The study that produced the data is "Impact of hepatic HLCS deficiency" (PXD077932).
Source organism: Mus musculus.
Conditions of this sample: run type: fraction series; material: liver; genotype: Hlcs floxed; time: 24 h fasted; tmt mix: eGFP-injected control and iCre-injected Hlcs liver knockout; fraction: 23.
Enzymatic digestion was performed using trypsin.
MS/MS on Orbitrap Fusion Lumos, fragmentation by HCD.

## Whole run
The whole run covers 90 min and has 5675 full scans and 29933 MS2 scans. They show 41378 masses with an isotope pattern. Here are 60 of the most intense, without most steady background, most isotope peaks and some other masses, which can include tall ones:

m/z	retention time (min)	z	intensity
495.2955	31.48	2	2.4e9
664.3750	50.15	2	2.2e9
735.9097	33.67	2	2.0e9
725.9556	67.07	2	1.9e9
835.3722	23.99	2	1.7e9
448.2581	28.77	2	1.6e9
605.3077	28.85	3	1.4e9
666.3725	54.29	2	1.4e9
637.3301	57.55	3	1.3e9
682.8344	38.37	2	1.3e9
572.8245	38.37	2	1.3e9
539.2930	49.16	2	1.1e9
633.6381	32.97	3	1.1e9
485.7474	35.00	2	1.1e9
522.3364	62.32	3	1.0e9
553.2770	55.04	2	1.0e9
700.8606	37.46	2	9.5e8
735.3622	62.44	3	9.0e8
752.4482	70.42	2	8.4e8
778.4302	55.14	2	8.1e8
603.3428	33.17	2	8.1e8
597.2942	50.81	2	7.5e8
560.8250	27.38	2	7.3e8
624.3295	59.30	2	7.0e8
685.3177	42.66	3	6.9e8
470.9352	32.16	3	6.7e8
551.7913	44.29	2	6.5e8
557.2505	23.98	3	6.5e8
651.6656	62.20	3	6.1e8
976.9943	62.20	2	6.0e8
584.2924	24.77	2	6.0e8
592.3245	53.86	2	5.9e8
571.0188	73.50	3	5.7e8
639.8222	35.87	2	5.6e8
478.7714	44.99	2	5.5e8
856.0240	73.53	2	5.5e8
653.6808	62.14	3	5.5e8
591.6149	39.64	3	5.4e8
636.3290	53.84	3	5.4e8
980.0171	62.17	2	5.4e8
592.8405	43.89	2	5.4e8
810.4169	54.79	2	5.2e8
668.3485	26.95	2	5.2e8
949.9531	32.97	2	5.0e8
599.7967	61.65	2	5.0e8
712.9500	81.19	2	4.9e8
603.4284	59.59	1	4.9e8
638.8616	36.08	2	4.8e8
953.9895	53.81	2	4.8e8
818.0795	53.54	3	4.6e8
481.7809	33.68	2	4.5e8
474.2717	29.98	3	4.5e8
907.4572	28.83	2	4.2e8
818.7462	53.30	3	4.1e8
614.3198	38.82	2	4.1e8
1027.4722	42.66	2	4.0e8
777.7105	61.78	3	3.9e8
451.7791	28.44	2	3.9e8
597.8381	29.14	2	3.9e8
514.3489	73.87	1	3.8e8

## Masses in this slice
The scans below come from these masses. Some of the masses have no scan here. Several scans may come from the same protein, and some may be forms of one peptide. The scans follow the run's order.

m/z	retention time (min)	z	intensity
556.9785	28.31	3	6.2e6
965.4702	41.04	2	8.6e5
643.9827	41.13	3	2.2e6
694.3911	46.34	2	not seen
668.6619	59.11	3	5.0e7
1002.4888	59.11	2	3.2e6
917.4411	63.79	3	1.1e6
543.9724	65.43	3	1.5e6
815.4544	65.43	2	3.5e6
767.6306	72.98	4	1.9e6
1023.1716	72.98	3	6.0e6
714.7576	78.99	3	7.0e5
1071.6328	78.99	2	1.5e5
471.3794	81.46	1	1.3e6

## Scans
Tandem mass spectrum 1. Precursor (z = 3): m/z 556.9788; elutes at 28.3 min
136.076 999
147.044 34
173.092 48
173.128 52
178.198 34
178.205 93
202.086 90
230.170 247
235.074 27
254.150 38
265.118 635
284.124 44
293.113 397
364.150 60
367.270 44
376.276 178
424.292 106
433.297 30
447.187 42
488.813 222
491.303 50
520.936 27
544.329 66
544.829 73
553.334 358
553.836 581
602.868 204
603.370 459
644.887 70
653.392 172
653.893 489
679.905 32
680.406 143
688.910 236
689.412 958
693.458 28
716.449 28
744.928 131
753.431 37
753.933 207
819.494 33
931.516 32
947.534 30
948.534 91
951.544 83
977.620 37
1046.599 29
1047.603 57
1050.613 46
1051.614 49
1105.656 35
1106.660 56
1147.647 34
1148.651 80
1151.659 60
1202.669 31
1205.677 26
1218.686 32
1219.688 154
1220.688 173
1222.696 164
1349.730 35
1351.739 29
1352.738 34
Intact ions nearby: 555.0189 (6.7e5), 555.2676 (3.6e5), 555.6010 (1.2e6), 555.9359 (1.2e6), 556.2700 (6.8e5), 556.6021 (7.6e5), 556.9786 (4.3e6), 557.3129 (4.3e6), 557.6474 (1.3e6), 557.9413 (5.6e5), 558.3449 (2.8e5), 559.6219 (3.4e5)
Interpreted peaks: 376.276 -> y1; 367.270 -> y2 2+; 424.292 -> y3 2+; 488.813 -> y4 2+; 1105.656 -> y5; 553.334 -> y5 2+; 602.868 -> y6 2+; 653.392 -> y7 2+; 688.910 -> y8 2+; 753.431 -> y9 2+; 293.113 -> b2; 364.150 -> b3; 544.329 -> y5-H2O 2+; 679.905 -> y8-H2O 2+; 447.187 -> b4-H2O; 265.118 -> a2; 173.092 -> internal-AT; 136.076 -> immonium Y; 230.170 -> whole tag; 544.829 -> y5-H2O 2+ isotope
First choice: YEATVEENK(tmt)K(tmt)
Match confidence: near certain
From: c-Myc-binding protein (Mycbp, Q9EQS3)

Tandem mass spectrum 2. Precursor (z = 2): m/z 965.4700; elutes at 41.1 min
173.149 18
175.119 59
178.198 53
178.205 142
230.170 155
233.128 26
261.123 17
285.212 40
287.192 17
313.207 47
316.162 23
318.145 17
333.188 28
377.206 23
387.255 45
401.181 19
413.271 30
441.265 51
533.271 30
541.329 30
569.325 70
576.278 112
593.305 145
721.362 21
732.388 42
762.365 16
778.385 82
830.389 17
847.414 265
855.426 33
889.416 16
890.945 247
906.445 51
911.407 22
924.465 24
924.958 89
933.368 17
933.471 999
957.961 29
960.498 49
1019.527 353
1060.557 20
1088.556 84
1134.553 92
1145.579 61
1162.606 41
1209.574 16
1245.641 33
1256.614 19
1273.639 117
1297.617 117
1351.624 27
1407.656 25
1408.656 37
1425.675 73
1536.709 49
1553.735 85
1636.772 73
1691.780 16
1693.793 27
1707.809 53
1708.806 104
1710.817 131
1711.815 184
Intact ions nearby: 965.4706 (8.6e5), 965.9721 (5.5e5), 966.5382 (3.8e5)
Interpreted peaks: 175.119 -> y1; 333.188 -> y3; 593.305 -> y5; 721.362 -> y6; 778.385 -> y7; 906.445 -> y8; 1019.527 -> y9; 1134.553 -> y10; 1297.617 -> y11; 1425.675 -> y12; 1553.735 -> y13; 377.206 -> b1; 911.407 -> b5; 1209.574 -> b8; 316.162 -> y3-NH3; 576.278 -> y5-NH3; 889.416 -> y8-NH3; 1407.656 -> y12-H2O; 1408.656 -> y12-NH3; 1536.709 -> y13-NH3; 441.265 -> b2-CH4SO; 569.325 -> b3-CH4SO; 732.388 -> b4-CH4SO; 847.414 -> b5-CH4SO; 960.498 -> b6-CH4SO; 1088.556 -> b7-CH4SO; 1145.579 -> b8-CH4SO; 1273.639 -> b9-CH4SO; 1636.772 -> b12-H2O; 933.471 -> parent-CH4SO 2+; 318.145 -> internal-PYG; 230.170 -> whole tag
First choice: (tmt)-M(ox)QQYDLQGQPYGTR
Match confidence: near certain
From: BOS complex subunit NCLN (Ncln, Q8VCM8)

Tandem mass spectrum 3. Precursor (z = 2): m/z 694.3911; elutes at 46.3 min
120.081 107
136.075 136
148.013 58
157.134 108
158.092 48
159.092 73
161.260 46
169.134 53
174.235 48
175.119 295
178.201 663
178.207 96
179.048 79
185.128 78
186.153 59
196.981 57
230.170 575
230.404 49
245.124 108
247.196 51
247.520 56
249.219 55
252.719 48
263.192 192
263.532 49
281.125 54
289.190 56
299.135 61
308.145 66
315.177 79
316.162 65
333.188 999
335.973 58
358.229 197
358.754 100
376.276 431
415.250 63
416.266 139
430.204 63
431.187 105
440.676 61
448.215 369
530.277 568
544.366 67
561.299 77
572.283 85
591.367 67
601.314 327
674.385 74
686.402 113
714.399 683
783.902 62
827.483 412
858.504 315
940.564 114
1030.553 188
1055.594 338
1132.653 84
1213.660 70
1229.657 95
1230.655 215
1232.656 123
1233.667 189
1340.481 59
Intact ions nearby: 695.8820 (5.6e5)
Interpreted peaks: 175.119 -> y1; 333.188 -> y3; 448.215 -> y4; 561.299 -> y5; 674.385 -> y6; 858.504 -> y8; 1030.553 -> y10; 358.229 -> b1; 415.250 -> b2; 530.277 -> b3; 601.314 -> b4; 714.399 -> b5; 827.483 -> b6; 940.564 -> b7; 1055.594 -> b8; 1213.660 -> b10; 158.092 -> y1-NH3; 245.124 -> y2-NH3; 315.177 -> y3-H2O; 316.162 -> y3-NH3; 430.204 -> y4-H2O; 431.187 -> y4-NH3; 686.402 -> a5; 157.134 -> internal-AI-CO; 185.128 -> internal-AI; 230.170 -> whole tag
First choice: (tmt)-QGDAIIIN(deam)ASR
Match confidence: near certain
From: Probable imidazolonepropionase (Amdhd1, Q9DBA8)

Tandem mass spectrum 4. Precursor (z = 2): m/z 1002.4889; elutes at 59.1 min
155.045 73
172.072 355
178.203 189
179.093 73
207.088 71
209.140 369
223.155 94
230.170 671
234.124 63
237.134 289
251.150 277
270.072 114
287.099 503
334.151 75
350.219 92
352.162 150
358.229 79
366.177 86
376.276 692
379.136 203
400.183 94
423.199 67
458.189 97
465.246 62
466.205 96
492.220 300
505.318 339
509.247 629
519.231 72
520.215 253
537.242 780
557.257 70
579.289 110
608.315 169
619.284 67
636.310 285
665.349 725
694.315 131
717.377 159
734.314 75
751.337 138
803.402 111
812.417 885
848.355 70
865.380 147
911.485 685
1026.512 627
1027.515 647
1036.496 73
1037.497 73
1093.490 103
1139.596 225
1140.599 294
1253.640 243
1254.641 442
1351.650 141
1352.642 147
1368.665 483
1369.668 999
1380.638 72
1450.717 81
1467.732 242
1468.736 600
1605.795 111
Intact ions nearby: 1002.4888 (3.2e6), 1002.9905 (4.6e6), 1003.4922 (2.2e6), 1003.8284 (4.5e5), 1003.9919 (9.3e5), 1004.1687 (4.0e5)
Interpreted peaks: 376.276 -> y1; 505.318 -> y2; 665.349 -> y3; 812.417 -> y4; 911.485 -> y5; 1026.512 -> y6; 1139.596 -> y7; 1253.640 -> y8; 1368.665 -> y9; 1467.732 -> y10; 172.072 -> b2; 287.099 -> b3; 400.183 -> b4; 537.242 -> b5; 636.310 -> b6; 751.337 -> b7; 865.380 -> b8; 1093.490 -> b10; 1351.650 -> y9-NH3; 1450.717 -> y10-NH3; 155.045 -> b2-NH3; 270.072 -> b3-NH3; 519.231 -> b5-H2O; 520.215 -> b5-NH3; 619.284 -> b6-NH3; 734.314 -> b7-NH3; 848.355 -> b8-NH3; 509.247 -> a5; 608.315 -> a6; 209.140 -> internal-HV-CO; 223.155 -> internal-LH-CO; 237.134 -> internal-HV; 251.150 -> internal-LH; 350.219 -> internal-LHV; 352.162 -> internal-HVD; 366.177 -> internal-DLH; 423.199 -> internal-GDLH; 458.189 -> internal-DNID; 465.246 -> internal-DLHV; 466.205 -> internal-HVDN; 230.170 -> whole tag; 1027.515 -> y6 isotope; 1140.599 -> y7 isotope; 1352.642 -> y9-NH3 isotope
First choice: NGDLHVDNIDVFC(cam)EK(tmt)
Match confidence: near certain
From: Probable imidazolonepropionase (Amdhd1, Q9DBA8)

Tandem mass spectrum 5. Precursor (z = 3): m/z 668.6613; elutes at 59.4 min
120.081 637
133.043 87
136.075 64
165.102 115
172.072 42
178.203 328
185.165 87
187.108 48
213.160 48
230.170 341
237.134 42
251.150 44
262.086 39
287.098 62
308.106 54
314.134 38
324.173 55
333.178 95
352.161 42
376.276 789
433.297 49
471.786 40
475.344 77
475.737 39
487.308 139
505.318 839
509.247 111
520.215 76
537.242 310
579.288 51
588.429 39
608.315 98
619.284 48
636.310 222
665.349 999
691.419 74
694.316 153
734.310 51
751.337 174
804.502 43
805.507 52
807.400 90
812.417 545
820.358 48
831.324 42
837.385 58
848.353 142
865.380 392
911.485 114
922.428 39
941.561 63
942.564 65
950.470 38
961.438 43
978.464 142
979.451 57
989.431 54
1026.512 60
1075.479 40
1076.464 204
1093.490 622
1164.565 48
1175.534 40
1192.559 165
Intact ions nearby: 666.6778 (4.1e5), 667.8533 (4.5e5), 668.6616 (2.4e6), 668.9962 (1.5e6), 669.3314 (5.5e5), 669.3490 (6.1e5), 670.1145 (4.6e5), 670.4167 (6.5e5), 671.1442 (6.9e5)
Same neutral mass as scan 4, in a different charge state and at about the same time. Shared peaks include scan 4's b8, b10, y1, y2, y3, y4, y5 and y6.
Interpreted peaks: 376.276 -> y1; 505.318 -> y2; 665.349 -> y3; 333.178 -> y3 2+; 812.417 -> y4; 911.485 -> y5; 1026.512 -> y6; 172.072 -> b2; 287.098 -> b3; 537.242 -> b5; 636.310 -> b6; 751.337 -> b7; 865.380 -> b8; 978.464 -> b9; 1093.490 -> b10; 1192.559 -> b11; 487.308 -> y2-H2O; 324.173 -> y3-H2O 2+; 520.215 -> b5-NH3; 619.284 -> b6-NH3; 734.310 -> b7-NH3; 848.353 -> b8-NH3; 961.438 -> b9-NH3; 1075.479 -> b10-H2O; 1076.464 -> b10-NH3; 1175.534 -> b11-NH3; 509.247 -> a5; 608.315 -> a6; 837.385 -> a8; 950.470 -> a9; 1164.565 -> a11; 237.134 -> internal-HV; 251.150 -> internal-LH; 308.106 -> internal-FC(cam); 352.161 -> internal-HVD; 120.081 -> immonium F; 133.043 -> immonium C(cam); 230.170 -> whole tag
First choice: NGDLHVDNIDVFC(cam)EK(tmt)
Match confidence: near certain
From: Probable imidazolonepropionase (Amdhd1, Q9DBA8)

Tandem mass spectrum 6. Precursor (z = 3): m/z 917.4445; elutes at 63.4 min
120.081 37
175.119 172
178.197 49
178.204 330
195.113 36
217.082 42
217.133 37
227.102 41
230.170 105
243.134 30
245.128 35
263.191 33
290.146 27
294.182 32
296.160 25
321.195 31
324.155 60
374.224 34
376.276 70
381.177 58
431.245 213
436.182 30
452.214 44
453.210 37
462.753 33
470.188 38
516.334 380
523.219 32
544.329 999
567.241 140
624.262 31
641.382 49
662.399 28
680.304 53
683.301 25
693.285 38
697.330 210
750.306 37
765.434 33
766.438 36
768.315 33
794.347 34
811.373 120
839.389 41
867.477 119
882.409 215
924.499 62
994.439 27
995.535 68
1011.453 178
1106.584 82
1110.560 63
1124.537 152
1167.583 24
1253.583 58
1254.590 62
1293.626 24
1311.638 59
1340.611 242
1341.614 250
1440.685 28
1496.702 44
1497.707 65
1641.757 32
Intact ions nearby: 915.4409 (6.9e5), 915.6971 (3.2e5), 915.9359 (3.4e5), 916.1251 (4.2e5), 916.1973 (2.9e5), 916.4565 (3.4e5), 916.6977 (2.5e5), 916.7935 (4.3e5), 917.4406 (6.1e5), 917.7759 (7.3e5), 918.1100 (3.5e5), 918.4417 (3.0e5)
Interpreted peaks: 175.119 -> y1; 290.146 -> y2; 453.210 -> y3; 697.330 -> y5; 811.373 -> y6; 882.409 -> y7; 1011.453 -> y8; 1124.537 -> y9; 1253.583 -> y10; 1340.611 -> y11; 1496.702 -> y13; 374.224 -> b2; 431.245 -> b3; 544.329 -> b4; 641.382 -> b5; 867.477 -> b7; 924.499 -> b8; 995.535 -> b9; 1110.560 -> b10; 1167.583 -> b11; 1311.638 -> b13; 436.182 -> y3-NH3; 680.304 -> y5-NH3; 794.347 -> y6-NH3; 1293.626 -> b13-H2O; 516.334 -> a4; 195.113 -> internal-PP; 217.082 -> internal-SE; 217.133 -> internal-PF-CO; 227.102 -> internal-PE; 243.134 -> internal-EL; 245.128 -> internal-PF; 324.155 -> internal-PPE; 381.177 -> internal-PPEG; 452.214 -> internal-PPEGA; 470.188 -> internal-PEGAD; 523.219 -> internal-PFYD; 567.241 -> internal-PPEGAD; 120.081 -> immonium F; 230.170 -> whole tag; 1254.590 -> y10 isotope; 1341.614 -> y11 isotope; 1497.707 -> y13 isotope
First choice: (tmt)-GSGLPPEGADGSGVSELEANPFYDR
Match confidence: near certain
From: ATP synthase mitochondrial F1 complex assembly factor 1 (Atpaf1, Q811I0)

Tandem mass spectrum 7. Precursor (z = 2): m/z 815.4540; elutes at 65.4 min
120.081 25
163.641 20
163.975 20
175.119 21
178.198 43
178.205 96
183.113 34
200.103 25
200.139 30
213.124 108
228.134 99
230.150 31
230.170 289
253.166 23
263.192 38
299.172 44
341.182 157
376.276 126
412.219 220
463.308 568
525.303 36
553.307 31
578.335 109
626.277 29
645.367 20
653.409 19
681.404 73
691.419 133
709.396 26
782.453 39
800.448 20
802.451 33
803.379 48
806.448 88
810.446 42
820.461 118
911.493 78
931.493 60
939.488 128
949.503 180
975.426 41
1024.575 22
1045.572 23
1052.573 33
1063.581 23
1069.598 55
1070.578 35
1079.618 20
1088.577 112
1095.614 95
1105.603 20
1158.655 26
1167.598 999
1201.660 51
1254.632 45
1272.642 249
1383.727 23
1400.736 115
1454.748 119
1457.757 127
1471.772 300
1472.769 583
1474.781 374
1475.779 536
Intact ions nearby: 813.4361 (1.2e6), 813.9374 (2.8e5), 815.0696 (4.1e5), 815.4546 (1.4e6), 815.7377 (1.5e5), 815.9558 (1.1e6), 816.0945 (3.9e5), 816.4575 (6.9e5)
Interpreted peaks: 376.276 -> y1; 463.308 -> y2; 578.335 -> y3; 691.419 -> y4; 820.461 -> y5; 949.503 -> y6; 1105.603 -> y7; 553.307 -> y7 2+; 645.367 -> y9 2+; 709.396 -> y10 2+; 213.124 -> b2; 341.182 -> b3; 412.219 -> b4; 525.303 -> b5; 681.404 -> b6; 810.446 -> b7; 939.488 -> b8; 1052.573 -> b9; 1167.598 -> b10; 1254.632 -> b11; 802.451 -> y5-H2O; 931.493 -> y6-H2O; 1088.577 -> y7-NH3; 1201.660 -> y8-NH3; 653.409 -> a6; 782.453 -> a7; 911.493 -> a8; 1024.575 -> a9; 806.448 -> parent-H2O 2+; 200.103 -> internal-QA; 200.139 -> internal-VQ-CO; 228.134 -> internal-VQ; 299.172 -> internal-VQA; 230.170 -> whole tag
First choice: (ac)-AVQALREELDSK(tmt)
Match confidence: near certain
From: Vacuolar ATPase assembly protein VMA22 (Vma22, Q8VE99)

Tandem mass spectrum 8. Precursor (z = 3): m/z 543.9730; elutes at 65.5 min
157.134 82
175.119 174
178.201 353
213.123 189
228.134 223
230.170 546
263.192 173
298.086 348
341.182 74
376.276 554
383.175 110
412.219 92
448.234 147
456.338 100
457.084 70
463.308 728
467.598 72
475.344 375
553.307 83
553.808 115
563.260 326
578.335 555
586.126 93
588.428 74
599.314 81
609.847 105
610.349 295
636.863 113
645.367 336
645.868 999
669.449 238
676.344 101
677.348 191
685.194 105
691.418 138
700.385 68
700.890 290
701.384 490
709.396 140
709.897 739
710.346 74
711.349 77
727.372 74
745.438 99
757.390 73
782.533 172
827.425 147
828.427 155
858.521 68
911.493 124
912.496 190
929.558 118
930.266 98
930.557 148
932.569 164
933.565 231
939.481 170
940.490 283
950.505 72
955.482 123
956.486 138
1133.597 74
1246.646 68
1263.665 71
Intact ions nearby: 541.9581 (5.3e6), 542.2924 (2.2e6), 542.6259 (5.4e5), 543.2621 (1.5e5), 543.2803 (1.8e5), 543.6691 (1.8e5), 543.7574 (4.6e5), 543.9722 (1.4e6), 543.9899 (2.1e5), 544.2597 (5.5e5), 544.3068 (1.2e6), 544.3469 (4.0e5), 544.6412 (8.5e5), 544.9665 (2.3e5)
Same neutral mass as scan 7, at another charge and at about the same time. Recurring here: that scan's b8, y1, y2, y3, y4, y7 2+, y9 2+ and y10 2+.
Interpreted peaks: 376.276 -> y1; 463.308 -> y2; 578.335 -> y3; 691.418 -> y4; 553.307 -> y7 2+; 609.847 -> y8 2+; 645.367 -> y9 2+; 709.396 -> y10 2+; 213.123 -> b2; 341.182 -> b3; 412.219 -> b4; 939.481 -> b8; 700.385 -> y10-H2O 2+; 911.493 -> a8; 230.170 -> whole tag
First choice: (ac)-AVQALREELDSK(tmt)
Match confidence: near certain
From: Vacuolar ATPase assembly protein VMA22 (Vma22, Q8VE99)

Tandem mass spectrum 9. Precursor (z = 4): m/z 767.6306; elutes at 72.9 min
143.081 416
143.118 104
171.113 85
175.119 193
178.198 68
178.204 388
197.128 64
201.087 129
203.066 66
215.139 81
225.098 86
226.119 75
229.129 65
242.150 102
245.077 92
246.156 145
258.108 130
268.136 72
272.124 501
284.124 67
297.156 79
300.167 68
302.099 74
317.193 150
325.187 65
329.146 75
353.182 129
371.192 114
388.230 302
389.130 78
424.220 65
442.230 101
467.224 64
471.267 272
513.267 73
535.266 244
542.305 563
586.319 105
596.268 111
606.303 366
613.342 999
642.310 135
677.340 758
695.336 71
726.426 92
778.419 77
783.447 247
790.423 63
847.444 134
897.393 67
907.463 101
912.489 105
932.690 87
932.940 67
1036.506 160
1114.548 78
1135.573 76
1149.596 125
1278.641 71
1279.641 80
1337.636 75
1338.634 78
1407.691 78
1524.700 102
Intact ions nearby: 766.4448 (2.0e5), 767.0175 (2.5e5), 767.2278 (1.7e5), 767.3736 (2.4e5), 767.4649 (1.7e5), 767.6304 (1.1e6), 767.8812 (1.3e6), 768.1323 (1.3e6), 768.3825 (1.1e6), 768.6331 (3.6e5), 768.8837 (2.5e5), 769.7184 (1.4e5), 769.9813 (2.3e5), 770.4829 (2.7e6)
Interpreted peaks: 175.119 -> y1; 246.156 -> y2; 317.193 -> y3; 388.230 -> y4; 535.266 -> y5; 268.136 -> y5 2+; 606.303 -> y6; 677.340 -> y7; 790.423 -> y8; 847.444 -> y9; 143.081 -> b2; 272.124 -> b3; 442.230 -> b5; 513.267 -> b6; 642.310 -> b7; 229.129 -> y2-NH3; 300.167 -> y3-NH3; 471.267 -> y5-CH4SO; 542.305 -> y6-CH4SO; 613.342 -> y7-CH4SO; 726.426 -> y8-CH4SO; 783.447 -> y9-CH4SO; 912.489 -> y10-CH4SO; 1114.548 -> y12-CH4SO; 242.150 -> internal-LGA; 258.108 -> internal-GAE; 302.099 -> internal-DEG; 371.192 -> internal-AELG; 389.130 -> internal-SDEG; 467.224 -> internal-SHLE
First choice: AAELGAELGAQAISHLEEVSDEGIAAM(ox)AAAR
Match confidence: very likely
From: Probable imidazolonepropionase (Amdhd1, Q9DBA8)

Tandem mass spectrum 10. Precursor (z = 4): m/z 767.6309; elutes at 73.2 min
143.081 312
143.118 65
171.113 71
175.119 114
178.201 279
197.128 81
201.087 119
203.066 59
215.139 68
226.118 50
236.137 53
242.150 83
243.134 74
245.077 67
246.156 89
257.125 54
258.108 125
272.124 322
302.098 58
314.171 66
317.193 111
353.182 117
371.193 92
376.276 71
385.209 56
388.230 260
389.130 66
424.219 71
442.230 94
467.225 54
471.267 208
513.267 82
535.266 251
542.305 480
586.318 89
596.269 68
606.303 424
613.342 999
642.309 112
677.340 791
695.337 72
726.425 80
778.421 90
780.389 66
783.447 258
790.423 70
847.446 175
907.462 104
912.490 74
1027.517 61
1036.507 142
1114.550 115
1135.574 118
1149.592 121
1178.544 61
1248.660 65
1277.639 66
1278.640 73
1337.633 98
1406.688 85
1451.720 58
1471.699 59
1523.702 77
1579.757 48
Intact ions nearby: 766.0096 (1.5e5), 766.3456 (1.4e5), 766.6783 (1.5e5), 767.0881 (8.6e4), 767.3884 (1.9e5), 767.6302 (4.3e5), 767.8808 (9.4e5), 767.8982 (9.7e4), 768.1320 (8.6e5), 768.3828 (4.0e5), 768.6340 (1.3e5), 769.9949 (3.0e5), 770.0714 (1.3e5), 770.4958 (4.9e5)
Same precursor as scan 9 and at about the same time. Recurring here: that scan's y2, y3, y4, y5, y6, y7, y8 and y9.
Interpreted peaks: 175.119 -> y1; 246.156 -> y2; 317.193 -> y3; 388.230 -> y4; 535.266 -> y5; 606.303 -> y6; 677.340 -> y7; 790.423 -> y8; 847.446 -> y9; 1178.544 -> y12; 143.081 -> b2; 272.124 -> b3; 385.209 -> b4; 442.230 -> b5; 513.267 -> b6; 642.309 -> b7; 471.267 -> y5-CH4SO; 542.305 -> y6-CH4SO; 613.342 -> y7-CH4SO; 726.425 -> y8-CH4SO; 783.447 -> y9-CH4SO; 912.490 -> y10-CH4SO; 1027.517 -> y11-CH4SO; 1114.550 -> y12-CH4SO; 1471.699 -> y15-CH4SO; 242.150 -> internal-LGA; 257.125 -> internal-GAQ; 258.108 -> internal-GAE; 302.098 -> internal-DEG; 314.171 -> internal-AEL; 371.193 -> internal-AELG; 389.130 -> internal-SDEG; 467.225 -> internal-SHLE
First choice: AAELGAELGAQAISHLEEVSDEGIAAM(ox)AAAR
Match confidence: near certain
From: Probable imidazolonepropionase (Amdhd1, Q9DBA8)

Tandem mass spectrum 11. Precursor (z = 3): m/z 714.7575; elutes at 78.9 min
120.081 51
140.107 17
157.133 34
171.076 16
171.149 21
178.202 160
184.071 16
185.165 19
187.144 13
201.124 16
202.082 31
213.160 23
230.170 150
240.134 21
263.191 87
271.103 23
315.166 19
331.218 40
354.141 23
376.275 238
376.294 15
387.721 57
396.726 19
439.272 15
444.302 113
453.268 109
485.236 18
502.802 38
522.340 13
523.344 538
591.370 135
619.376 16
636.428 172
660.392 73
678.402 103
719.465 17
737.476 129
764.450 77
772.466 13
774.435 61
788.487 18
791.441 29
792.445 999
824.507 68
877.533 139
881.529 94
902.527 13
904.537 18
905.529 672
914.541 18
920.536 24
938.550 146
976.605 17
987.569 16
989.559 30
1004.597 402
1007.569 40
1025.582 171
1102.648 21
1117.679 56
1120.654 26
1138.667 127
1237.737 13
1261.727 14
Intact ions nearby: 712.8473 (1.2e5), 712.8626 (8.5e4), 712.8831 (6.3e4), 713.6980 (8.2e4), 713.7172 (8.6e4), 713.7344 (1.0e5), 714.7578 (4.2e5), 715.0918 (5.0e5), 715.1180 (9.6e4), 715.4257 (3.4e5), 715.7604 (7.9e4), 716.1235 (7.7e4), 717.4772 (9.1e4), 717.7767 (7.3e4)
Interpreted peaks: 376.275 -> y1; 523.344 -> y2; 636.428 -> y3; 737.476 -> y4; 824.507 -> y5; 881.529 -> y6; 938.550 -> y7; 1025.582 -> y8; 1138.667 -> y9; 1237.737 -> y10; 619.376 -> y10 2+; 331.218 -> b1; 444.302 -> b2; 591.370 -> b3; 678.402 -> b4; 792.445 -> b5; 905.529 -> b6; 1004.597 -> b7; 1117.679 -> b8; 1261.727 -> b10; 719.465 -> y4-H2O; 920.536 -> y7-H2O; 1007.569 -> y8-H2O; 1120.654 -> y9-H2O; 660.392 -> b4-H2O; 774.435 -> b5-H2O; 987.569 -> b7-NH3; 764.450 -> a5; 877.533 -> a6; 976.605 -> a7; 184.071 -> internal-SN-H2O; 185.165 -> internal-IV-CO; 201.124 -> internal-LS; 202.082 -> internal-SN; 213.160 -> internal-IV; 315.166 -> internal-SNI; 120.081 -> immonium F; 230.170 -> whole tag
First choice: (tmt)-TLFSNIVLSGGSTLFK(tmt)
Match confidence: near certain
From: Beta-centractin (Actr1b, Q8R5C5) (or a close relative)

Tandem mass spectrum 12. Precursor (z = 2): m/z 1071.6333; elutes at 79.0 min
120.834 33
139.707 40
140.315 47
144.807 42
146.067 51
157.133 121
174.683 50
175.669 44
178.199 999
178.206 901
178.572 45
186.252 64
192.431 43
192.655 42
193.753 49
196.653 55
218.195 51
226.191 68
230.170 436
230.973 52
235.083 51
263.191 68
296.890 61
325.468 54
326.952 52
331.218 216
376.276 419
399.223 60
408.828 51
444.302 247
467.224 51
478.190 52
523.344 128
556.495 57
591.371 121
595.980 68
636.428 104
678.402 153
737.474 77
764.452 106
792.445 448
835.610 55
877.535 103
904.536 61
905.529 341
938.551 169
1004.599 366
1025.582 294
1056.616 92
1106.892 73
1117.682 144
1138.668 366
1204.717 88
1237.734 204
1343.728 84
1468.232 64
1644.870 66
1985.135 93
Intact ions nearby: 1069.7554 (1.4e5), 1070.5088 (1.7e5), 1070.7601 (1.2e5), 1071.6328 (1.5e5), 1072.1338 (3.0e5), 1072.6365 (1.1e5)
The same neutral mass as scan 11, at another charge and at about the same time. Recurring here: scan 11's y1, y2, y3, y4, y7, y8, y9 and y10.
Interpreted peaks: 376.276 -> y1; 523.344 -> y2; 636.428 -> y3; 737.474 -> y4; 938.551 -> y7; 1025.582 -> y8; 1138.668 -> y9; 1237.734 -> y10; 331.218 -> b1; 444.302 -> b2; 591.371 -> b3; 678.402 -> b4; 792.445 -> b5; 905.529 -> b6; 1004.599 -> b7; 1117.682 -> b8; 1204.717 -> b9; 764.452 -> a5; 877.535 -> a6; 230.170 -> whole tag
First choice: (tmt)-TLFSNIVLSGGSTLFK(tmt)
Match confidence: near certain
From: Beta-centractin (Actr1b, Q8R5C5) (or a close relative)

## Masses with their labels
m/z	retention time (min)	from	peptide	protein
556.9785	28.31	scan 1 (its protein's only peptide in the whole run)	YEATVEENK(tmt)K(tmt)	Mycbp (rests on one peptide)
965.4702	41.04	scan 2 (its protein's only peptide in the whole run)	(tmt)-M(ox)QQYDLQGQPYGTR	Ncln (rests on one peptide)
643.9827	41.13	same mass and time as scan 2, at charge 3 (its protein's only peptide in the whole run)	(tmt)-M(ox)QQYDLQGQPYGTR	Ncln (rests on one peptide)
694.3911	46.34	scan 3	(tmt)-QGDAIIIN(deam)ASR	Amdhd1
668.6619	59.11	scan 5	NGDLHVDNIDVFC(cam)EK(tmt)	Amdhd1
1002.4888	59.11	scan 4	NGDLHVDNIDVFC(cam)EK(tmt)	Amdhd1
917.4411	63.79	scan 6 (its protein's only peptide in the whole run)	(tmt)-GSGLPPEGADGSGVSELEANPFYDR	Atpaf1 (rests on one peptide)
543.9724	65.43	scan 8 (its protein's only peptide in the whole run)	(ac)-AVQALREELDSK(tmt)	Vma22 (rests on one peptide)
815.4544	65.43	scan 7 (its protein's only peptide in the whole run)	(ac)-AVQALREELDSK(tmt)	Vma22 (rests on one peptide)
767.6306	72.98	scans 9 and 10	AAELGAELGAQAISHLEEVSDEGIAAM(ox)AAAR	Amdhd1
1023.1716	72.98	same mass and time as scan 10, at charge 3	AAELGAELGAQAISHLEEVSDEGIAAM(ox)AAAR	Amdhd1
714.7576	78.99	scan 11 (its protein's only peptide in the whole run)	(tmt)-TLFSNIVLSGGSTLFK(tmt)	Actr1b (or a close relative) (rests on one peptide)
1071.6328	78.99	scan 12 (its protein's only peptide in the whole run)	(tmt)-TLFSNIVLSGGSTLFK(tmt)	Actr1b (or a close relative) (rests on one peptide)
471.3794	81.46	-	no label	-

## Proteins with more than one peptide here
- Scans 3, 4, 5, 9 and 10: 3 peptides of Probable imidazolonepropionase (Amdhd1, Q9DBA8). These scans cover residues 221-235, 269-299 and 388-398 of its 426 residues.